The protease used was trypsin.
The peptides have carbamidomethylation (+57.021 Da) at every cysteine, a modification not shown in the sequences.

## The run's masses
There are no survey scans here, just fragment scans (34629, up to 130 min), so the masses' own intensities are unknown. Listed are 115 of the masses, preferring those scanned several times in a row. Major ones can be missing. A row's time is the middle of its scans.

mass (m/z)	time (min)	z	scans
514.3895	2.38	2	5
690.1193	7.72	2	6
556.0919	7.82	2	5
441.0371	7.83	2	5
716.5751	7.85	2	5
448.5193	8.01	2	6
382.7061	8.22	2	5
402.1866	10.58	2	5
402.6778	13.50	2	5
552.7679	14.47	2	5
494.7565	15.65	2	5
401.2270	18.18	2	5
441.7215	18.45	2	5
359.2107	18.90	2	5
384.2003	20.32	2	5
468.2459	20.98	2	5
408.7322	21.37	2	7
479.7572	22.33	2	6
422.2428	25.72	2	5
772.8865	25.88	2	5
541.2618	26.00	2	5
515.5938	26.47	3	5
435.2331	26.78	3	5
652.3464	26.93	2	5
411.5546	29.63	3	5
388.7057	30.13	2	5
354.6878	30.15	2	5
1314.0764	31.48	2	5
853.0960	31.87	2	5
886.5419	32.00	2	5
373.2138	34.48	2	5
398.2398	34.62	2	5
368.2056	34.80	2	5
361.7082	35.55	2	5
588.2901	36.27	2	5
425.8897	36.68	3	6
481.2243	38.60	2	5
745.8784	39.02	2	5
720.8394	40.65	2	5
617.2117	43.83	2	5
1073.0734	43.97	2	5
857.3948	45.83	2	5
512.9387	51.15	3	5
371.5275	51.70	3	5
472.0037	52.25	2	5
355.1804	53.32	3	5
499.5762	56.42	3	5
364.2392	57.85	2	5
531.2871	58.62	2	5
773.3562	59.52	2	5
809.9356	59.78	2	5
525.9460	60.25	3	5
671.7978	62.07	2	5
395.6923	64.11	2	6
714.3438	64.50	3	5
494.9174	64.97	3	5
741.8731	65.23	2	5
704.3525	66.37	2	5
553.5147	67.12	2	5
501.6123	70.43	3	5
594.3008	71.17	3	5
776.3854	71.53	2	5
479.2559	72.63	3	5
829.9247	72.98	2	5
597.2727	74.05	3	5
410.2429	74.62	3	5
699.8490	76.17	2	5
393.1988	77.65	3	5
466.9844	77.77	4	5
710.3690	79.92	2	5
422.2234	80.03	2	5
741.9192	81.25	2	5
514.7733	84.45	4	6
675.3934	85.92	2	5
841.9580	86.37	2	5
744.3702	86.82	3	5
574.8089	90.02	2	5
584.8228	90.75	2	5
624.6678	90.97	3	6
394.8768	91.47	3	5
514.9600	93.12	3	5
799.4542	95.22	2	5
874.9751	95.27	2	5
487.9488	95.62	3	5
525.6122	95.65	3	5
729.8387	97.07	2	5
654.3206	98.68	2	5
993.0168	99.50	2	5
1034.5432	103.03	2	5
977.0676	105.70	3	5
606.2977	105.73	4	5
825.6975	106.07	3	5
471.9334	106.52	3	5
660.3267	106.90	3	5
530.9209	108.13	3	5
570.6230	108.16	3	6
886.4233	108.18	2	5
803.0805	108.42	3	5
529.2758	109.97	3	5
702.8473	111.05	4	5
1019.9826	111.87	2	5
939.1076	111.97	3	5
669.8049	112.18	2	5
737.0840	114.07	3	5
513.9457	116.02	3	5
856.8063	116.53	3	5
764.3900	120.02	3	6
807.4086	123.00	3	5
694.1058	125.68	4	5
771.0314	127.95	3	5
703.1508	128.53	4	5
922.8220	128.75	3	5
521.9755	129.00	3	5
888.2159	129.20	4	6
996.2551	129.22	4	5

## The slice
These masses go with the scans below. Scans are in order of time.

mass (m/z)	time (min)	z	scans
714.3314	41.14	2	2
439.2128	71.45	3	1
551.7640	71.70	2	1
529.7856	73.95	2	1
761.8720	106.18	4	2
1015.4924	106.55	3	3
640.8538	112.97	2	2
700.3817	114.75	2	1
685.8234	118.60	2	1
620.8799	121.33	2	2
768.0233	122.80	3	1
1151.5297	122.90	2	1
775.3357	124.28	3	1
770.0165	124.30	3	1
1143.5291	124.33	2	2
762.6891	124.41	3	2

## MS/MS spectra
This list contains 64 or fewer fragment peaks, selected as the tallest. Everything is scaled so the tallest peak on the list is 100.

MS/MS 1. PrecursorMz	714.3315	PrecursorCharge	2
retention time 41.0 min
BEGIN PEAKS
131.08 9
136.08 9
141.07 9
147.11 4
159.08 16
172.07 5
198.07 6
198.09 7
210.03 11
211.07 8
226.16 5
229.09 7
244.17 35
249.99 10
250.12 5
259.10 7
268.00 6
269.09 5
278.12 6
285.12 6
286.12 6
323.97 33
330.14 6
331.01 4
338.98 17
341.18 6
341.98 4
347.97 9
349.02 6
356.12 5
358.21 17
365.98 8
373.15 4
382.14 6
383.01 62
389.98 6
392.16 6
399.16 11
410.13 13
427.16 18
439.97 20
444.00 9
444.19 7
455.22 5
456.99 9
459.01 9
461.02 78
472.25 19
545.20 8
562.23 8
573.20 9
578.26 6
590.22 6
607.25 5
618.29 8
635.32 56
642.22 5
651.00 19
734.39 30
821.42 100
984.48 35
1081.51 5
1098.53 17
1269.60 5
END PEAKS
Fragment annotation: 147.11 (y1), 244.17 (y2), 358.21 (y3), 472.25 (y4), 635.32 (y5), 734.39 (y6), 821.42 (y7), 984.48 (y8), 1098.53 (y9), 1269.60 (y11), 159.08 (b2), 330.14 (b4), 444.19 (b5), 607.25 (b6), 226.16 (y2-H2O), 341.18 (y3-NH3), 455.22 (y4-NH3), 618.29 (y5-NH3), 1081.51 (y9-NH3), 141.07 (b2-H2O), 198.09 (b3-H2O), 427.16 (b5-NH3), 131.08 (a2), 172.07 (int GN), 229.09 (int NN), 250.12 (int NY-CO), 259.10 (int SGN), 278.12 (int NY), 286.12 (int GNN), 373.15 (int SGNN), 136.08 (imm(Y))
Peptide candidates:
1) ASGNNYSVYNNPK [0.99]

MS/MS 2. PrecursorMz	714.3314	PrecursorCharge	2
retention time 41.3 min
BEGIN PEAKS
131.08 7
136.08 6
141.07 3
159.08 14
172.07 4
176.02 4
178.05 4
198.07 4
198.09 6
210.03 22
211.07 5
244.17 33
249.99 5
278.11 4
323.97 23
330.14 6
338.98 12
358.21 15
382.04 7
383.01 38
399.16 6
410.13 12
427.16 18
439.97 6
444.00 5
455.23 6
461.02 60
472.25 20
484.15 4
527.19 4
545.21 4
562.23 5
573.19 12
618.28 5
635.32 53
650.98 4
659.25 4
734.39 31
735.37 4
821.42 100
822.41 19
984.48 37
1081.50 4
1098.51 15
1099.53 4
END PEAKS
Same precursor as scan 1 and at about the same time. The peaks in common include scan 1's b4, y2, y3, y4, y5, y6, y7 and y8.
Fragment annotation: 244.17 (y2), 358.21 (y3), 472.25 (y4), 635.32 (y5), 734.39 (y6), 821.42 (y7), 984.48 (y8), 159.08 (b2), 330.14 (b4), 455.23 (y4-NH3), 1081.50 (y9-NH3), 141.07 (b2-H2O), 198.09 (b3-H2O), 427.16 (b5-NH3), 131.08 (a2), 172.07 (int GN), 278.11 (int NY), 136.08 (imm(Y))
Peptide candidates:
1) ASGNNYSVYNNPK [0.99]

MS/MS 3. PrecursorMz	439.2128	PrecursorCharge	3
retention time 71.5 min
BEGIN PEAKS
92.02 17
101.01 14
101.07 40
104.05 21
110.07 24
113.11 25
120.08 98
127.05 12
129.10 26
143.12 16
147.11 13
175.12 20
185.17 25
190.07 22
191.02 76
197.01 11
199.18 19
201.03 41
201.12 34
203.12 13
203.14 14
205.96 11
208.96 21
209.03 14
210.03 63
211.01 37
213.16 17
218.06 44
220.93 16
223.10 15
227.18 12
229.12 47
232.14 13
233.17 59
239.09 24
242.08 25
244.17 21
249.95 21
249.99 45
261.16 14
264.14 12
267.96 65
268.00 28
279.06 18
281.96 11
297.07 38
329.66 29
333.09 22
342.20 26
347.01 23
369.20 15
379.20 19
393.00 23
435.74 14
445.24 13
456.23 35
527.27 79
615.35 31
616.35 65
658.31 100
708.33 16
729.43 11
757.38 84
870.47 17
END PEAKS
Fragment annotation: 175.12 (y1), 232.14 (y2), 369.20 (y3), 456.23 (y4), 527.27 (y5), 264.14 (y5^2), 658.31 (y6), 329.66 (y6^2), 757.38 (y7), 379.20 (y7^2), 870.47 (y8), 435.74 (y8^2), 218.06 (b2), 333.09 (b3), 190.07 (a2), 342.20 (int DLI), 104.05 (imm(M)), 110.07 (imm(H))
Peptide candidates:
1) GCDLIVMASHGR [0.99]

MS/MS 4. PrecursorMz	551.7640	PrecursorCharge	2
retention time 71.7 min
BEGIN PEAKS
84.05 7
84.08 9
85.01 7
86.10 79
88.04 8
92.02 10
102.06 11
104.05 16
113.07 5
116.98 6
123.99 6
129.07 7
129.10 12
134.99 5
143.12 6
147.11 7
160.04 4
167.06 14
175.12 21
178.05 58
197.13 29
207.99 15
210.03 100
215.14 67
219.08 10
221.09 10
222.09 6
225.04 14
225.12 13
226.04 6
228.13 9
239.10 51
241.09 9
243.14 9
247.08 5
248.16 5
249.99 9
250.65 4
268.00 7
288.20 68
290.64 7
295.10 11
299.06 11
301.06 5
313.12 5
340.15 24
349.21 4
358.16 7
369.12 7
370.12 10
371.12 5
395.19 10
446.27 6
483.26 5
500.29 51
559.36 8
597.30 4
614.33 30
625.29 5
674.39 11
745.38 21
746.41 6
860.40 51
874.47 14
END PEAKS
Fragment annotation: 175.12 (y1), 288.20 (y2), 500.29 (y4), 250.65 (y4^2), 614.33 (y5), 745.38 (y6), 860.40 (y7), 243.14 (b2), 358.16 (b3), 483.26 (y4-NH3), 597.30 (y5-NH3), 225.12 (b2-H2O), 340.15 (b3-H2O), 102.06 (a1), 215.14 (a2), 219.08 (int DM-CO), 247.08 (int DM), 84.05 (imm(E-H2O)), 86.10 (imm(L/I)), 88.04 (imm(D)), 104.05 (imm(M))
Peptide candidates:
1) EIDMNPDLR [0.99]

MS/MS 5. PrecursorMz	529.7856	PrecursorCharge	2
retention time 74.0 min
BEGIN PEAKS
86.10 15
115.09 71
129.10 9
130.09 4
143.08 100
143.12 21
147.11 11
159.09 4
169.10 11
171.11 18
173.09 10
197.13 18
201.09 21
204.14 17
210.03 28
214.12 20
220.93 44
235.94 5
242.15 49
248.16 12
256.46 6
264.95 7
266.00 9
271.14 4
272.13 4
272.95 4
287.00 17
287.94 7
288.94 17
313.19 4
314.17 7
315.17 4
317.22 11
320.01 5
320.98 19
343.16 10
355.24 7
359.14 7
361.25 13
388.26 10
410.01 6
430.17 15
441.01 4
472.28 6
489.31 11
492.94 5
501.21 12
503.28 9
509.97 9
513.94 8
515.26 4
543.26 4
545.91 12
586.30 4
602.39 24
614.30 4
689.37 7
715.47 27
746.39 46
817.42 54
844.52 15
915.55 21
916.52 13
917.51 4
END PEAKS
Fragment annotation: 147.11 (y1), 204.14 (y2), 317.22 (y3), 388.26 (y4), 503.28 (y5), 689.37 (y6), 746.39 (y7), 817.42 (y8), 143.08 (b2), 242.15 (b3), 313.19 (b4), 129.10 (y1-H2O), 130.09 (y1-NH3), 115.09 (a2), 143.12 (int AV-CO), 171.11 (int AV), 359.14 (int GWD), 430.17 (int AGWD), 86.10 (imm(L/I)), 159.09 (imm(W))
Peptide candidates:
1) AAVAGWDAIGK [0.99]
Likely interfering peptide: AAAEILQLTK (2+), giving 214.12 (b3), 248.16 (y2), 343.16 (b4), 361.25 (y3), 489.31 (y4), 602.39 (y5), 715.47 (y6), 844.52 (y7), 915.55 (y8)

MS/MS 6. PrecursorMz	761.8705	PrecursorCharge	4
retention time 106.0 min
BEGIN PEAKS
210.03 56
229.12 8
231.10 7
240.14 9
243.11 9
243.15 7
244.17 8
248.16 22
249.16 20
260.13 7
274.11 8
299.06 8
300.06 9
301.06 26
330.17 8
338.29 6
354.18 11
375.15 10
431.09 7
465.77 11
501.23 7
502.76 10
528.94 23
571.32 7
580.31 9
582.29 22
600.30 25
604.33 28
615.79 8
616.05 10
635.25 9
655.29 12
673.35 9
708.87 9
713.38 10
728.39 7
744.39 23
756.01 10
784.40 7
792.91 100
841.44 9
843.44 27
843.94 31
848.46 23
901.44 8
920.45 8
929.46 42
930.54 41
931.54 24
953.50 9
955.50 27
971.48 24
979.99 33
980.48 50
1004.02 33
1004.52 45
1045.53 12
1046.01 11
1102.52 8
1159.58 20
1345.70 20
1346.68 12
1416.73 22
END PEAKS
Fragment annotation: 248.16 (y2), 604.33 (y6), 930.54 (y9), 465.77 (y9^2), 1045.53 (y10), 1159.58 (y11), 580.31 (y11^2), 1345.70 (y12), 673.35 (y12^2), 1416.73 (y13), 708.87 (y13^2), 744.39 (y14^2), 792.91 (y15^2), 528.94 (y15^3), 843.44 (y16^2), 929.46 (y18^2), 979.99 (y19^2), 1102.52 (y21^2), 501.23 (b6), 600.30 (b7), 713.38 (b8), 841.44 (b9), 955.50 (b10), 784.40 (y15-NH3^2), 920.45 (y18-H2O^2), 971.48 (y19-NH3^2), 354.18 (b5-H2O), 582.29 (b7-H2O), 231.10 (int TE), 240.14 (int PAA), 243.11 (int QN), 243.15 (int KGG), 274.11 (int TGD), 330.17 (int TEV), 375.15 (int TGDT), 655.29 (int PAAWND), 843.94 (y16^2+i), 980.48 (y19^2+i)
Peptide candidates:
1) AAGATEVIQNMTGDTPAAWNDPTKGGEITK [0.99]

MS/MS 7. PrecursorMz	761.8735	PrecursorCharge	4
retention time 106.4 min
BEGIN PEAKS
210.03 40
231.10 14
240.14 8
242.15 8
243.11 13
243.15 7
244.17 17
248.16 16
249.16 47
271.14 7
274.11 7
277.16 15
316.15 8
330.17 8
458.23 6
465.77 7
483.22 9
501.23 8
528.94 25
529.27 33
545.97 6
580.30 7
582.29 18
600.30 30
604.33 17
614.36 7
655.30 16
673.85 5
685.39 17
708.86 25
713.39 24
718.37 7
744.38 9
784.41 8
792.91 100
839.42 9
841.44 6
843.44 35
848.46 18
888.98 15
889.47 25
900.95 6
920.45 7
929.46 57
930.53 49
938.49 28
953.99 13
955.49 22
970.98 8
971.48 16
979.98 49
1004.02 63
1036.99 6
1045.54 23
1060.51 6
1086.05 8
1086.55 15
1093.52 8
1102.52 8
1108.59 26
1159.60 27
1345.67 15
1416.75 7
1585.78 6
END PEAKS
Same precursor as scan 6 and at about the same time. Shared peaks include scan 6's y13^2, y14^2, y15^2, y15^3, y16^2, y18^2, y19^2 and y21^2.
Fragment annotation: 248.16 (y2), 604.33 (y6), 930.53 (y9), 465.77 (y9^2), 1045.54 (y10), 1159.60 (y11), 580.30 (y11^2), 1345.67 (y12), 708.86 (y13^2), 744.38 (y14^2), 792.91 (y15^2), 528.94 (y15^3), 843.44 (y16^2), 900.95 (y17^2), 929.46 (y18^2), 979.98 (y19^2), 1102.52 (y21^2), 271.14 (b4), 501.23 (b6), 600.30 (b7), 713.39 (b8), 841.44 (b9), 955.49 (b10), 784.41 (y15-NH3^2), 920.45 (y18-H2O^2), 970.98 (y19-H2O^2), 971.48 (y19-NH3^2), 1036.99 (y20-NH3^2), 1093.52 (y21-H2O^2), 483.22 (b6-H2O), 582.29 (b7-H2O), 243.15 (a4), 685.39 (a8), 231.10 (int TE), 240.14 (int PAA), 242.15 (int IQ), 243.11 (int QN), 274.11 (int TGD), 330.17 (int TEV), 529.27 (y15^3+i)
Peptide candidates:
1) AAGATEVIQNMTGDTPAAWNDPTKGGEITK [0.99]

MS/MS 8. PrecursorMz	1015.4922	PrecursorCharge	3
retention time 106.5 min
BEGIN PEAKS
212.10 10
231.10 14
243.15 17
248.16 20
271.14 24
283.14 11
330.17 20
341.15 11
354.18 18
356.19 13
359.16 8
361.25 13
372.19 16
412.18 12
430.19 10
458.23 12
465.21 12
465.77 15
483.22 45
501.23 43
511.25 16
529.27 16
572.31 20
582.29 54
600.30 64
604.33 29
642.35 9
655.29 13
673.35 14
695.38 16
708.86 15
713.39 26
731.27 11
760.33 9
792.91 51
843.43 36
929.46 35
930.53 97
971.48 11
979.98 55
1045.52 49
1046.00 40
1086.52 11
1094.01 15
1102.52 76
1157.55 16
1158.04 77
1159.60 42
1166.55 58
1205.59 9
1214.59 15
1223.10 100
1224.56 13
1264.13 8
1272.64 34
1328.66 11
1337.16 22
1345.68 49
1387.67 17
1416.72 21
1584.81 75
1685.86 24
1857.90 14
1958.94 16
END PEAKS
Same neutral mass as scan 6, at another charge. Shared peaks include scan 6's y12^2, y13, y13^2, y15^2, y16^2, y18^2, y19^2 and y21^2.
Fragment annotation: 248.16 (y2), 361.25 (y3), 604.33 (y6), 930.53 (y9), 465.77 (y9^2), 1159.60 (y11), 1345.68 (y12), 673.35 (y12^2), 1416.72 (y13), 708.86 (y13^2), 1584.81 (y15), 792.91 (y15^2), 1685.86 (y16), 843.43 (y16^2), 1857.90 (y18), 929.46 (y18^2), 1958.94 (y19), 979.98 (y19^2), 1102.52 (y21^2), 1166.55 (y22^2), 1223.10 (y23^2), 1337.16 (y25^2), 1387.67 (y26^2), 271.14 (b4), 372.19 (b5), 501.23 (b6), 600.30 (b7), 713.39 (b8), 1328.66 (y12-NH3), 971.48 (y19-NH3^2), 1094.01 (y21-NH3^2), 1157.55 (y22-H2O^2), 1158.04 (y22-NH3^2), 1214.59 (y23-NH3^2), 1264.13 (y24-NH3^2), 354.18 (b5-H2O), 483.22 (b6-H2O), 582.29 (b7-H2O), 695.38 (b8-H2O), 243.15 (a4), 572.31 (a7), 231.10 (int TE), 330.17 (int TEV), 356.19 (int IQN), 359.16 (int GATE), 655.29 (int PAAWND)
Peptide candidates:
1) AAGATEVIQNMTGDTPAAWNDPTKGGEITK [0.99]

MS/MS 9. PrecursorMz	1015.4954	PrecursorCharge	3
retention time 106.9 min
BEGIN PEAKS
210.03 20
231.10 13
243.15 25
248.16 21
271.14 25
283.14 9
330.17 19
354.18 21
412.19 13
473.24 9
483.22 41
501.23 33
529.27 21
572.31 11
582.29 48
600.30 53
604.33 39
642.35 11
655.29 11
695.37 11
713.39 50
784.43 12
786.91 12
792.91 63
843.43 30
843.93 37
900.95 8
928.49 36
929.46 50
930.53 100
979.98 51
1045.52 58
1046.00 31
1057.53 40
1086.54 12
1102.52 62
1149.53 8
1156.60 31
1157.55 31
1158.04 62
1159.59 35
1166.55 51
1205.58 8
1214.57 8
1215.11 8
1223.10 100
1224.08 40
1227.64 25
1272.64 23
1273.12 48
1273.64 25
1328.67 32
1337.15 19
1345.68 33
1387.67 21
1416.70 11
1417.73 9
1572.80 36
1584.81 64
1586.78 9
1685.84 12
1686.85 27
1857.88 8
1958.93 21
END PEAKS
The same neutral mass as scan 7, in a different charge state. Recurring here: that scan's y11, y12, y15^2, y16^2, y17^2, y18^2, y19^2 and y21^2.
Fragment annotation: 248.16 (y2), 604.33 (y6), 930.53 (y9), 1159.59 (y11), 1345.68 (y12), 1416.70 (y13), 1584.81 (y15), 792.91 (y15^2), 1685.84 (y16), 843.43 (y16^2), 900.95 (y17^2), 1857.88 (y18), 929.46 (y18^2), 1958.93 (y19), 979.98 (y19^2), 1045.52 (y20^2), 1102.52 (y21^2), 1166.55 (y22^2), 1223.10 (y23^2), 1272.64 (y24^2), 1337.15 (y25^2), 1387.67 (y26^2), 271.14 (b4), 501.23 (b6), 600.30 (b7), 713.39 (b8), 1086.54 (b11), 1328.67 (y12-NH3), 1157.55 (y22-H2O^2), 1158.04 (y22-NH3^2), 1214.57 (y23-NH3^2), 354.18 (b5-H2O), 483.22 (b6-H2O), 582.29 (b7-H2O), 695.37 (b8-H2O), 243.15 (a4), 473.24 (a6), 572.31 (a7), 231.10 (int TE), 330.17 (int TEV), 655.29 (int PAAWND), 843.93 (y16^2+i)
Peptide candidates:
1) AAGATEVIQNMTGDTPAAWNDPTKGGEITK [0.99]

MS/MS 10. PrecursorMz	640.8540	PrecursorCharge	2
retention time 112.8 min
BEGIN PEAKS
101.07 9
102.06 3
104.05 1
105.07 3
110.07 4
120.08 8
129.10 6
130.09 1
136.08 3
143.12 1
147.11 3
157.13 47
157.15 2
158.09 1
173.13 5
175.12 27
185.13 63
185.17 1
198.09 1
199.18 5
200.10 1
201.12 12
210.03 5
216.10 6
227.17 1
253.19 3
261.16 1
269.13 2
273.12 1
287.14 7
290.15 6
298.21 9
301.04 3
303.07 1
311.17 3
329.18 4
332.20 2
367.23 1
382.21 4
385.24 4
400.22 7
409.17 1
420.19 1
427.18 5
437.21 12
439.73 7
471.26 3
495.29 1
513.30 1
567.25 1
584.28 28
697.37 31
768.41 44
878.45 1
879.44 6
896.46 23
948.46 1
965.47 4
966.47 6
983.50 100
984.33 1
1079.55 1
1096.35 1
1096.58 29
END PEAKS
Fragment annotation: 175.12 (y1), 290.15 (y2), 437.21 (y3), 584.28 (y4), 697.37 (y5), 768.41 (y6), 896.46 (y7), 983.50 (y8), 1096.58 (y9), 185.13 (b2), 298.21 (b3), 385.24 (b4), 513.30 (b5), 158.09 (y1-NH3), 273.12 (y2-NH3), 420.19 (y3-NH3), 567.25 (y4-NH3), 878.45 (y7-H2O), 879.44 (y7-NH3), 439.73 (y7-H2O^2), 966.47 (y8-NH3), 1079.55 (y9-NH3), 367.23 (b4-H2O), 495.29 (b5-H2O), 157.13 (a2), 173.13 (int IS-CO), 198.09 (int SQ-H2O), 199.18 (int LI-CO), 200.10 (int QA), 201.12 (int IS), 216.10 (int SQ), 227.17 (int LI), 261.16 (int LF), 269.13 (int SQA-H2O), 287.14 (int SQA), 311.17 (int ISQ-H2O), 329.18 (int ISQ), 332.20 (int ALF), 400.22 (int ISQA), 101.07 (imm(Q)), 120.08 (imm(F))
Peptide candidates:
1) ALISQALFFDR [0.99]

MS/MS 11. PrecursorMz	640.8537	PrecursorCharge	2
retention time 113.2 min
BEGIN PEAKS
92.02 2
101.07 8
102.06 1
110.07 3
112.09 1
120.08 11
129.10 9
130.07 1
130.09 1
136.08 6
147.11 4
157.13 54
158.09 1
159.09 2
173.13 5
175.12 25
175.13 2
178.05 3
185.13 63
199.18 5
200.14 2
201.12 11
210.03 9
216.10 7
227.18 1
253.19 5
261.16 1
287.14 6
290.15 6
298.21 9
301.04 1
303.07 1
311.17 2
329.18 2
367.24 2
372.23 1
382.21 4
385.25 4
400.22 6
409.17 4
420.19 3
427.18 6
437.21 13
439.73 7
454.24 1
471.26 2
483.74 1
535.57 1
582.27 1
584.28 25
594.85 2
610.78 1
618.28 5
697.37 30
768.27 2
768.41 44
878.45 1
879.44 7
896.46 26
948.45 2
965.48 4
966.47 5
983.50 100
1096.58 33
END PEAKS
The same precursor as scan 10 and at about the same time. Recurring here: scan 10's y2, y3, y4, y5, y6, y7, y8 and y9.
Fragment annotation: 175.12 (y1), 290.15 (y2), 437.21 (y3), 584.28 (y4), 697.37 (y5), 768.41 (y6), 896.46 (y7), 983.50 (y8), 1096.58 (y9), 185.13 (b2), 298.21 (b3), 385.25 (b4), 158.09 (y1-NH3), 420.19 (y3-NH3), 878.45 (y7-H2O), 879.44 (y7-NH3), 439.73 (y7-H2O^2), 966.47 (y8-NH3), 483.74 (y8-NH3^2), 367.24 (b4-H2O), 157.13 (a2), 173.13 (int IS-CO), 199.18 (int LI-CO), 201.12 (int IS), 216.10 (int SQ), 227.18 (int LI), 261.16 (int LF), 287.14 (int SQA), 311.17 (int ISQ-H2O), 329.18 (int ISQ), 101.07 (imm(Q)), 112.09 (imm(R-NH3)), 120.08 (imm(F))
Peptide candidates:
1) ALISQALFFDR [0.99]

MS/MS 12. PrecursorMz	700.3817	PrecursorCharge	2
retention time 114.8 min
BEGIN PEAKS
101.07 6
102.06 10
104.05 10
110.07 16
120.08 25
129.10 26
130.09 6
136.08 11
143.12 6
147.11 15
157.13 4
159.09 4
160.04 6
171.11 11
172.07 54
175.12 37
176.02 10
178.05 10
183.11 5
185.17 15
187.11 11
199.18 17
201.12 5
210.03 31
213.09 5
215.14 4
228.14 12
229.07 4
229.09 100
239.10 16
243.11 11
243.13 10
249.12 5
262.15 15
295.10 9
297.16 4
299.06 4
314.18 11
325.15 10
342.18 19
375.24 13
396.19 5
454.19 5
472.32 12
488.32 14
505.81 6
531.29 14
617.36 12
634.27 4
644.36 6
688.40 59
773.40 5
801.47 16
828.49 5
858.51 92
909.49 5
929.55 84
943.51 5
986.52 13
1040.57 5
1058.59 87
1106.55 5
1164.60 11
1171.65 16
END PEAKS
Fragment annotation: 175.12 (y1), 262.15 (y2), 375.24 (y3), 488.32 (y4), 617.36 (y5), 688.40 (y6), 801.47 (y7), 858.51 (y8), 929.55 (y9), 1058.59 (y10), 1171.65 (y11), 172.07 (b2), 229.09 (b3), 342.18 (b4), 1040.57 (y10-H2O), 325.15 (b4-NH3), 454.19 (b5-NH3), 314.18 (a4), 143.12 (int GL-CO), 171.11 (int GL), 183.11 (int IS-H2O), 201.12 (int IS), 215.14 (int LE-CO), 228.14 (int GGL), 243.13 (int LE), 102.06 (imm(E))
Peptide candidates:
1) NGGLEAGIAELISR [0.99]

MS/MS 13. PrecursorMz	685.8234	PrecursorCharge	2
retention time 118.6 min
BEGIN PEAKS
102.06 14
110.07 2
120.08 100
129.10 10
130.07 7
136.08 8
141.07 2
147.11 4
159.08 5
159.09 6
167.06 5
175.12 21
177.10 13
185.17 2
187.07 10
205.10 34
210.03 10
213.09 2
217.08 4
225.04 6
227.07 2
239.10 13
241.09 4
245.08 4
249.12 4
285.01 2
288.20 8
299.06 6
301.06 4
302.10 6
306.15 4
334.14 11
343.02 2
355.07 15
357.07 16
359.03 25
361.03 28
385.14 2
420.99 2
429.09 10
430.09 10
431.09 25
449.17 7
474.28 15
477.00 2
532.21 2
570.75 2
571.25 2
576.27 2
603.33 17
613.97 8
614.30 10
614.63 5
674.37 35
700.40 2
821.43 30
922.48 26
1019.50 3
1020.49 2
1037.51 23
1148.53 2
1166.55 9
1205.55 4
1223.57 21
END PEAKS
Fragment annotation: 175.12 (y1), 288.20 (y2), 474.28 (y3), 603.33 (y4), 674.37 (y5), 821.43 (y6), 922.48 (y7), 1037.51 (y8), 1166.55 (y9), 1223.57 (y10), 205.10 (b2), 334.14 (b3), 449.17 (b4), 1019.50 (y8-H2O), 1020.49 (y8-NH3), 532.21 (b5-H2O), 177.10 (a2), 306.15 (a3), 159.08 (int GE-CO), 187.07 (int GE), 217.08 (int DT), 227.07 (int ED-H2O), 245.08 (int ED), 249.12 (int TF), 302.10 (int GED), 102.06 (imm(E)), 120.08 (imm(F)), 159.09 (imm(W))
Peptide candidates:
1) FGEDTFAEWIR [0.99]

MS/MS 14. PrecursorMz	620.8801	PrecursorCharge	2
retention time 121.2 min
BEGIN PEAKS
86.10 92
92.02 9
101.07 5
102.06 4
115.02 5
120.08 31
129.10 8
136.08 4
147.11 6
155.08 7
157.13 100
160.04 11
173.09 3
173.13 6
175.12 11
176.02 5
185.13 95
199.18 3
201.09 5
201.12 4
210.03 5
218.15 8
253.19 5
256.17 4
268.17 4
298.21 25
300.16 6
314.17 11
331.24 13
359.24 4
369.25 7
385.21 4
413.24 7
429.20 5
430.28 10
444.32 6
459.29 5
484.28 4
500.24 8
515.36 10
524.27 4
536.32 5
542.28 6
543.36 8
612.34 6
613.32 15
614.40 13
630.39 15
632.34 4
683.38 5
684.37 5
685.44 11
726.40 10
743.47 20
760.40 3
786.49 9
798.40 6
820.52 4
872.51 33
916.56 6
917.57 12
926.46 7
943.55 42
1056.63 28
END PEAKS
Fragment annotation: 147.11 (y1), 218.15 (y2), 331.24 (y3), 444.32 (y4), 515.36 (y5), 630.39 (y6), 743.47 (y7), 872.51 (y8), 943.55 (y9), 1056.63 (y10), 185.13 (b2), 298.21 (b3), 369.25 (b4), 726.40 (b7), 129.10 (y1-H2O), 201.12 (y2-NH3), 157.13 (a2), 173.09 (int AE-CO), 201.09 (int AE), 300.16 (int IDA), 314.17 (int LAE), 413.24 (int IDAL), 429.20 (int AEID), 86.10 (imm(L/I)), 102.06 (imm(E))
Peptide candidates:
1) AILAEIDALLAK [0.99]

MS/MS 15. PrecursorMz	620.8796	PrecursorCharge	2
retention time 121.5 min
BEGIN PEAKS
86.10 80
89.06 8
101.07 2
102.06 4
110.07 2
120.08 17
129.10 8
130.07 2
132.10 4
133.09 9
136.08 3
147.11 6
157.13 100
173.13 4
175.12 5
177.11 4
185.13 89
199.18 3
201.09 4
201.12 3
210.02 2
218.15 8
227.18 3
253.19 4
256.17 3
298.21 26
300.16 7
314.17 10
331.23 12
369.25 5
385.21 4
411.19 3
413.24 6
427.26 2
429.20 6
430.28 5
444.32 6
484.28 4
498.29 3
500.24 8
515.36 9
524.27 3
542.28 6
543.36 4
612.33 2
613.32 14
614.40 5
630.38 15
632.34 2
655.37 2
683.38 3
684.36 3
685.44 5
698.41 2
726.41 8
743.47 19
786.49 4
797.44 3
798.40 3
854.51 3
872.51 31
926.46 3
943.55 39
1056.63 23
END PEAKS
Same precursor as scan 14 and at about the same time. The peaks in common include scan 14's y3, y4, y5, y6, y7, y8, y9 and y10.
Fragment annotation: 147.11 (y1), 218.15 (y2), 331.23 (y3), 444.32 (y4), 515.36 (y5), 630.38 (y6), 743.47 (y7), 872.51 (y8), 943.55 (y9), 1056.63 (y10), 185.13 (b2), 298.21 (b3), 369.25 (b4), 498.29 (b5), 726.41 (b7), 797.44 (b8), 129.10 (y1-H2O), 201.12 (y2-NH3), 854.51 (y8-H2O), 157.13 (a2), 698.41 (a7), 199.18 (int IL-CO), 201.09 (int AE), 227.18 (int IL), 300.16 (int IDA), 314.17 (int LAE), 413.24 (int IDAL), 427.26 (int ILAE), 429.20 (int AEID), 86.10 (imm(L/I)), 102.06 (imm(E))
Peptide candidates:
1) AILAEIDALLAK [0.99]

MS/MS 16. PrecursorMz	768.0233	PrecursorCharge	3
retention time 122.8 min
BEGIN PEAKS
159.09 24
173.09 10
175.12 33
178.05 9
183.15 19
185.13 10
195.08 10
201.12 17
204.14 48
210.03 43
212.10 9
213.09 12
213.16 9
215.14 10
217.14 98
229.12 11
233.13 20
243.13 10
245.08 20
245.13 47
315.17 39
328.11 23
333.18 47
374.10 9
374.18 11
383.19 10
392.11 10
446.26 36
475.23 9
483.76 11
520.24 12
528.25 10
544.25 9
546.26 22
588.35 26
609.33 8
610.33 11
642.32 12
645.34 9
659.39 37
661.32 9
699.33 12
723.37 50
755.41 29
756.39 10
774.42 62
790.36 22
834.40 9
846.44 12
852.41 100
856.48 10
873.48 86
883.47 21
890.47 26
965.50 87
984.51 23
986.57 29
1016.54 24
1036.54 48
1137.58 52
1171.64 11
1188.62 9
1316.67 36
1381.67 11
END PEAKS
Fragment annotation: 204.14 (y2), 333.18 (y3), 446.26 (y4), 609.33 (y5), 723.37 (y6), 852.41 (y7), 965.50 (y8), 1036.54 (y9), 1137.58 (y10), 245.13 (b2), 374.18 (b3), 546.26 (b5), 315.17 (y3-H2O), 834.40 (y7-H2O), 528.25 (b5-H2O), 217.14 (a2), 173.09 (int TA), 185.13 (int AL), 201.12 (int VE-CO), 215.14 (int IE-CO), 229.12 (int VE), 243.13 (int IE), 245.08 (int DE), 374.10 (int EM(+15.99)D-H2O), 392.11 (int EM(+15.99)D), 520.24 (int LENY)
Peptide candidates:
1) MIETAVEM(+15.99)DETALENYLEGK [0.99]

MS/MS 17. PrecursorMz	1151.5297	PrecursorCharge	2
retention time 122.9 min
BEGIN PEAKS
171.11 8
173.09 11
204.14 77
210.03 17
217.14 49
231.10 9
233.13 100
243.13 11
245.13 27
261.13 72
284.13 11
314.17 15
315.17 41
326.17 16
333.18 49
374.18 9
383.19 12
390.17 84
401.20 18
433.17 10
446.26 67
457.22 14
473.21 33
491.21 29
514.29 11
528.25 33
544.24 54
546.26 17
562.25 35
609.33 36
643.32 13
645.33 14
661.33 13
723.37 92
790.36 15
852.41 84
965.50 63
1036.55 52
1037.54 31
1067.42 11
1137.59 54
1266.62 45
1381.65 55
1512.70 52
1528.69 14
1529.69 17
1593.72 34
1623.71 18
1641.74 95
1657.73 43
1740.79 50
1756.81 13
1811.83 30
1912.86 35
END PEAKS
Same neutral mass as scan 16, at another charge and at about the same time. A modification may sit on another residue here, which would move the fragments between the two sites. Recurring here: that scan's y3, y4, y5, y6, y7, y8, y9 and y10.
Fragment annotation: 204.14 (y2), 333.18 (y3), 446.26 (y4), 609.33 (y5), 723.37 (y6), 852.41 (y7), 965.50 (y8), 1036.55 (y9), 1137.59 (y10), 1266.62 (y11), 1381.65 (y12), 1512.70 (y13), 1641.74 (y14), 1740.79 (y15), 1811.83 (y16), 1912.86 (y17), 261.13 (b2), 390.17 (b3), 491.21 (b4), 562.25 (b5), 661.33 (b6), 790.36 (b7), 315.17 (y3-H2O), 1623.71 (y14-H2O), 326.17 (b3-CH4SO), 473.21 (b4-H2O), 544.24 (b5-H2O), 643.32 (b6-H2O), 233.13 (a2), 171.11 (int AV), 173.09 (int TA), 231.10 (int ET), 243.13 (int IE), 314.17 (int ALE), 401.20 (int ETAV)
Peptide candidates:
1) M(+15.99)IETAVEMDETALENYLEGK [0.99]

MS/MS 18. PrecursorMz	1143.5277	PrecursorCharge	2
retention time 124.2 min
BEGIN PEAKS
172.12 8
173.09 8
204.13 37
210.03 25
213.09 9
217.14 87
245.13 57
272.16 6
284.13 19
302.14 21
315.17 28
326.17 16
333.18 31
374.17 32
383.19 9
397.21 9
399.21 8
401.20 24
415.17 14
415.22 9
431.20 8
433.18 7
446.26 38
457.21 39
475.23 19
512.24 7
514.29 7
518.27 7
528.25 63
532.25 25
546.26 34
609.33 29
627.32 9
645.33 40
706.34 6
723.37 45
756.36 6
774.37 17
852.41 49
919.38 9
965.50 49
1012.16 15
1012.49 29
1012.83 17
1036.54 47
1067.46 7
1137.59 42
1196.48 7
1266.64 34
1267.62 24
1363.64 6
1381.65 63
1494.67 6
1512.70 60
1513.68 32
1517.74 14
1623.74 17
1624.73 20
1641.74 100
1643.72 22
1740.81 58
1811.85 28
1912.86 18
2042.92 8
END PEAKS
Compared with scan 17, the neutral mass is about 16.00 Da lighter. Shared peaks include that scan's y9, y10, y11, y12, y13, y14, y15 and y16. Shifted by that mass: scan 17's b3 to 374.17, b5 to 546.26, b6 to 645.33, b7 to 774.37.
Fragment annotation: 204.13 (y2), 333.18 (y3), 446.26 (y4), 609.33 (y5), 723.37 (y6), 852.41 (y7), 965.50 (y8), 1036.54 (y9), 1137.59 (y10), 1266.64 (y11), 1381.65 (y12), 1512.70 (y13), 1641.74 (y14), 1740.81 (y15), 1811.85 (y16), 245.13 (b2), 374.17 (b3), 475.23 (b4), 546.26 (b5), 645.33 (b6), 774.37 (b7), 315.17 (y3-H2O), 706.34 (y6-NH3), 1363.64 (y12-H2O), 1494.67 (y13-H2O), 1623.74 (y14-H2O), 1624.73 (y14-NH3), 457.21 (b4-H2O), 528.25 (b5-H2O), 627.32 (b6-H2O), 756.36 (b7-H2O), 217.14 (a2), 518.27 (a5), 173.09 (int TA), 272.16 (int TAV), 284.13 (int ETA-H2O), 302.14 (int ETA), 401.20 (int ETAV), 415.22 (int IETA), 431.20 (int AVEM)
Peptide candidates:
1) MIETAVEMDETALENYLEGK [0.99]

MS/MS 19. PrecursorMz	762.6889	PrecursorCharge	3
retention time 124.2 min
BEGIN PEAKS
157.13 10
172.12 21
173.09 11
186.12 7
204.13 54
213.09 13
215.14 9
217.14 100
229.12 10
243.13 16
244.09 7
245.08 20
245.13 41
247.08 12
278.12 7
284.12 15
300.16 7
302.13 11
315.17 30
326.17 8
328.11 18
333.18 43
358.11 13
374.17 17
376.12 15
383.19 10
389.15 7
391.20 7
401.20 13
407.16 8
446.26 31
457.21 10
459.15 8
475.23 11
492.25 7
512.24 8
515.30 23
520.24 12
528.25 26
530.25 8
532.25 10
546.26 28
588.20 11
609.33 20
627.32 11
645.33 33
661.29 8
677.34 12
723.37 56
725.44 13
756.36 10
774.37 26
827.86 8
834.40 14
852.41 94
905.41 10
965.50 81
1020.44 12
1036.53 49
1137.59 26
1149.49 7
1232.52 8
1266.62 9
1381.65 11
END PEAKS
Same neutral mass as scan 18, in a different charge state and at about the same time. The peaks in common include scan 18's y5, y6, y7, y8, y9, y10, y11 and y12.
Fragment annotation: 204.13 (y2), 333.18 (y3), 446.26 (y4), 609.33 (y5), 723.37 (y6), 852.41 (y7), 965.50 (y8), 1036.53 (y9), 1137.59 (y10), 1266.62 (y11), 1381.65 (y12), 245.13 (b2), 374.17 (b3), 546.26 (b5), 645.33 (b6), 774.37 (b7), 905.41 (b8), 1020.44 (b9), 1149.49 (b10), 186.12 (y2-H2O), 315.17 (y3-H2O), 834.40 (y7-H2O), 457.21 (b4-H2O), 528.25 (b5-H2O), 627.32 (b6-H2O), 756.36 (b7-H2O), 1232.52 (b11-H2O), 217.14 (a2), 173.09 (int TA), 215.14 (int IE-CO), 229.12 (int VE), 243.13 (int IE), 244.09 (int EN), 245.08 (int DE), 247.08 (int MD), 278.12 (int NY), 284.12 (int ETA-H2O), 300.16 (int AVE), 302.13 (int ETA), 358.11 (int EMD-H2O), 376.12 (int EMD), 389.15 (int ENY-H2O), 391.20 (int NYL), 401.20 (int ETAV), 407.16 (int ENY), 520.24 (int LENY)
Peptide candidates:
1) MIETAVEMDETALENYLEGK [0.99]

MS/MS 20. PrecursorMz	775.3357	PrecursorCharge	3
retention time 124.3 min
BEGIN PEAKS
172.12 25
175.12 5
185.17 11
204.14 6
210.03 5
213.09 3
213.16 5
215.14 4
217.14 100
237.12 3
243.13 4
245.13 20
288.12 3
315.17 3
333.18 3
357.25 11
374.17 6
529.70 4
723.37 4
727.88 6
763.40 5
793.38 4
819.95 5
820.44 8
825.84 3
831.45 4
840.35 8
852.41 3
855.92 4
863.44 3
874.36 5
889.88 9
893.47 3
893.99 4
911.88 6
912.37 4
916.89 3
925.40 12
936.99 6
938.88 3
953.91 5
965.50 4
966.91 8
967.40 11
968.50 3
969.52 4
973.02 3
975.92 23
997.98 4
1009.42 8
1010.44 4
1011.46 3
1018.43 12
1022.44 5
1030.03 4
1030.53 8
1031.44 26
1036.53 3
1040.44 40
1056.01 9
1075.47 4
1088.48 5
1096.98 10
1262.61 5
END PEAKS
Against scan 19, this peptide measures about 37.94 Da heavier. Shared peaks include that scan's b2, b3, y2, y3, y6, y7, y8 and y9.
Fragment annotation: 204.14 (y2), 333.18 (y3), 723.37 (y6), 852.41 (y7), 965.50 (y8), 1036.53 (y9), 840.35 (y14^2), 889.88 (y15^2), 925.40 (y16^2), 975.92 (y17^2), 1040.44 (y18^2), 1096.98 (y19^2), 245.13 (b2), 374.17 (b3), 315.17 (y3-H2O), 966.91 (y17-H2O^2), 967.40 (y17-NH3^2), 1031.44 (y18-H2O^2), 1088.48 (y19-NH3^2), 217.14 (a2), 215.14 (int IE-CO), 243.13 (int IE)
Peptide candidates:
1) MIETAVEMDETALENYLEGK with a calcium ion in place of two protons (+37.947 Da); the site is not settled [0.90]

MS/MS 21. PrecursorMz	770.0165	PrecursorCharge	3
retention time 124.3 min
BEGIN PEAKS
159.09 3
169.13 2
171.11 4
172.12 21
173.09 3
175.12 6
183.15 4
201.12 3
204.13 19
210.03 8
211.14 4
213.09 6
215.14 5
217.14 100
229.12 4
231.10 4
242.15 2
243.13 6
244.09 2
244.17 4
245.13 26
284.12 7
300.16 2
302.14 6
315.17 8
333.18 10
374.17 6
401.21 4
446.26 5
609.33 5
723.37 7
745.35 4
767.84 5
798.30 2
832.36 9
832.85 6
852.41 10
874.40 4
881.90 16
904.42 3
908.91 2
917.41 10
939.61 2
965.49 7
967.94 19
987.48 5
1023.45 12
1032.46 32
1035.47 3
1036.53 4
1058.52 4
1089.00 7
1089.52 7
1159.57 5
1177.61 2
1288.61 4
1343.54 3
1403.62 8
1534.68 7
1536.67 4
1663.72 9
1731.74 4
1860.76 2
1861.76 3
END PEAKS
Against scan 19, the neutral mass is about 21.98 Da heavier. Shared peaks include scan 19's y2, y3, y4, y5, y6, y7, y8 and y9. Moved by the same mass: scan 19's y11 to 1288.61, y12 to 1403.62.
Fragment annotation: 204.13 (y2), 333.18 (y3), 446.26 (y4), 609.33 (y5), 723.37 (y6), 852.41 (y7), 965.49 (y8), 1036.53 (y9), 1288.61 (y11), 1403.62 (y12), 1534.68 (y13), 767.84 (y13^2), 1663.72 (y14), 832.36 (y14^2), 881.90 (y15^2), 917.41 (y16^2), 967.94 (y17^2), 1032.46 (y18^2), 1089.00 (y19^2), 245.13 (b2), 374.17 (b3), 1343.54 (b12), 315.17 (y3-H2O), 908.91 (y16-NH3^2), 1023.45 (y18-H2O^2), 217.14 (a2), 171.11 (int AV), 173.09 (int TA), 201.12 (int VE-CO), 213.09 (int ET-H2O), 215.14 (int IE-CO), 229.12 (int VE), 231.10 (int ET), 243.13 (int IE), 244.09 (int EN), 284.12 (int ETA-H2O), 300.16 (int AVE), 302.14 (int ETA), 401.21 (int ETAV)
Peptide candidates:
1) MIETAVEMDETALENYLEGK plus a sodium ion in place of a proton (+21.982 Da), site not determined [0.90]

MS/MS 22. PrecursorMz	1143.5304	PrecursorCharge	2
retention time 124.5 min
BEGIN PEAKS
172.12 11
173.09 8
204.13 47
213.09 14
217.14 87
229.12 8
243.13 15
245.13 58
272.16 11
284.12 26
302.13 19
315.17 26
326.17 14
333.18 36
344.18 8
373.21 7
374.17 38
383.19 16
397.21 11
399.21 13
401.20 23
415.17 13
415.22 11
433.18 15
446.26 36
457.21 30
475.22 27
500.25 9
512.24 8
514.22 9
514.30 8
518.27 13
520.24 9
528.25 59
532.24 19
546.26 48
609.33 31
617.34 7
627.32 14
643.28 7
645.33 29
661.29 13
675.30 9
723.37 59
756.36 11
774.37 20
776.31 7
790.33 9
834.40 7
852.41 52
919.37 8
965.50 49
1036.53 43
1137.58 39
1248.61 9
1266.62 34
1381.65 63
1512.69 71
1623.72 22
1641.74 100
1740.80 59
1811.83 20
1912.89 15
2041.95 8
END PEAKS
Same neutral mass as scan 19, at another charge and at about the same time. Recurring here: that scan's y5, y6, y7, y8, y9, y10, y11 and y12.
Fragment annotation: 204.13 (y2), 333.18 (y3), 446.26 (y4), 609.33 (y5), 723.37 (y6), 852.41 (y7), 965.50 (y8), 1036.53 (y9), 1137.58 (y10), 1266.62 (y11), 1381.65 (y12), 1512.69 (y13), 1641.74 (y14), 1740.80 (y15), 1811.83 (y16), 1912.89 (y17), 245.13 (b2), 374.17 (b3), 475.22 (b4), 546.26 (b5), 645.33 (b6), 774.37 (b7), 315.17 (y3-H2O), 834.40 (y7-H2O), 1248.61 (y11-H2O), 1623.72 (y14-H2O), 457.21 (b4-H2O), 528.25 (b5-H2O), 627.32 (b6-H2O), 756.36 (b7-H2O), 217.14 (a2), 518.27 (a5), 617.34 (a6), 173.09 (int TA), 229.12 (int VE), 243.13 (int IE), 272.16 (int TAV), 284.12 (int ETA-H2O), 302.13 (int ETA), 326.17 (int IET-H2O), 344.18 (int IET), 401.20 (int ETAV), 415.22 (int IETA), 520.24 (int LENY)
Peptide candidates:
1) MIETAVEMDETALENYLEGK [0.99]

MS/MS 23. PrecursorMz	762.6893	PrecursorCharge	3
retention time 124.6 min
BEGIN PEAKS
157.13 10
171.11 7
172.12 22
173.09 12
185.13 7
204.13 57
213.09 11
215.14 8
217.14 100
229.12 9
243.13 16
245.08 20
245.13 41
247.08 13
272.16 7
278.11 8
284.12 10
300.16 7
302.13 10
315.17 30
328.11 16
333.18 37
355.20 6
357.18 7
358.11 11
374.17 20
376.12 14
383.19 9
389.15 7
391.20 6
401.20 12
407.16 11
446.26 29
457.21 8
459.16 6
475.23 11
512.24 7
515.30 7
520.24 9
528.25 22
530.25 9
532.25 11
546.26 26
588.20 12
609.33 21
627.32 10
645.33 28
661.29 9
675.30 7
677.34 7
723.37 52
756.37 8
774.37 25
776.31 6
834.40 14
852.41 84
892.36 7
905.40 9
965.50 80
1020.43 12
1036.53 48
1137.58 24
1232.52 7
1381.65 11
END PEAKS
Same neutral mass as scan 22, in a different charge state and at about the same time. Shared peaks include that scan's y4, y5, y6, y7, y8, y9, y10 and y12.
Fragment annotation: 204.13 (y2), 333.18 (y3), 446.26 (y4), 609.33 (y5), 723.37 (y6), 852.41 (y7), 965.50 (y8), 1036.53 (y9), 1137.58 (y10), 1381.65 (y12), 245.13 (b2), 374.17 (b3), 475.23 (b4), 546.26 (b5), 645.33 (b6), 774.37 (b7), 1020.43 (b9), 315.17 (y3-H2O), 834.40 (y7-H2O), 457.21 (b4-H2O), 528.25 (b5-H2O), 627.32 (b6-H2O), 756.37 (b7-H2O), 1232.52 (b11-H2O), 217.14 (a2), 157.13 (int AL-CO), 171.11 (int AV), 173.09 (int TA), 185.13 (int AL), 215.14 (int IE-CO), 229.12 (int VE), 243.13 (int IE), 245.08 (int DE), 247.08 (int MD), 272.16 (int TAV), 278.11 (int NY), 284.12 (int ETA-H2O), 300.16 (int AVE), 302.13 (int ETA), 357.18 (int LEN), 358.11 (int EMD-H2O), 376.12 (int EMD), 389.15 (int ENY-H2O), 391.20 (int NYL), 401.20 (int ETAV), 407.16 (int ENY), 520.24 (int LENY)
Peptide candidates:
1) MIETAVEMDETALENYLEGK [0.99]

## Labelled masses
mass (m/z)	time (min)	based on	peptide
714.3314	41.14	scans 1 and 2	ASGNNYSVYNNPK
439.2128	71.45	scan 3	GCDLIVMASHGR
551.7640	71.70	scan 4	EIDMNPDLR
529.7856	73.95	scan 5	AAVAGWDAIGK
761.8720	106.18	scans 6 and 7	AAGATEVIQNMTGDTPAAWNDPTKGGEITK
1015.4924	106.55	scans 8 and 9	AAGATEVIQNMTGDTPAAWNDPTKGGEITK
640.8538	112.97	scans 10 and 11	ALISQALFFDR
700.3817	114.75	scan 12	NGGLEAGIAELISR
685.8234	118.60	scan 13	FGEDTFAEWIR
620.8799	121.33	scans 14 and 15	AILAEIDALLAK
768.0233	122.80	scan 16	MIETAVEM(+15.99)DETALENYLEGK
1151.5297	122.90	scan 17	M(+15.99)IETAVEMDETALENYLEGK
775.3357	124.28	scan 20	MIETAVEMDETALENYLEGK, carrying a calcium ion in place of two protons (+37.947 Da) at an undetermined site
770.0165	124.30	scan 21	MIETAVEMDETALENYLEGK with a sodium ion in place of a proton (+21.982 Da) (unlocalised)
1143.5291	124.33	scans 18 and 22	MIETAVEMDETALENYLEGK
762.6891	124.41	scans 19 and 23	MIETAVEMDETALENYLEGK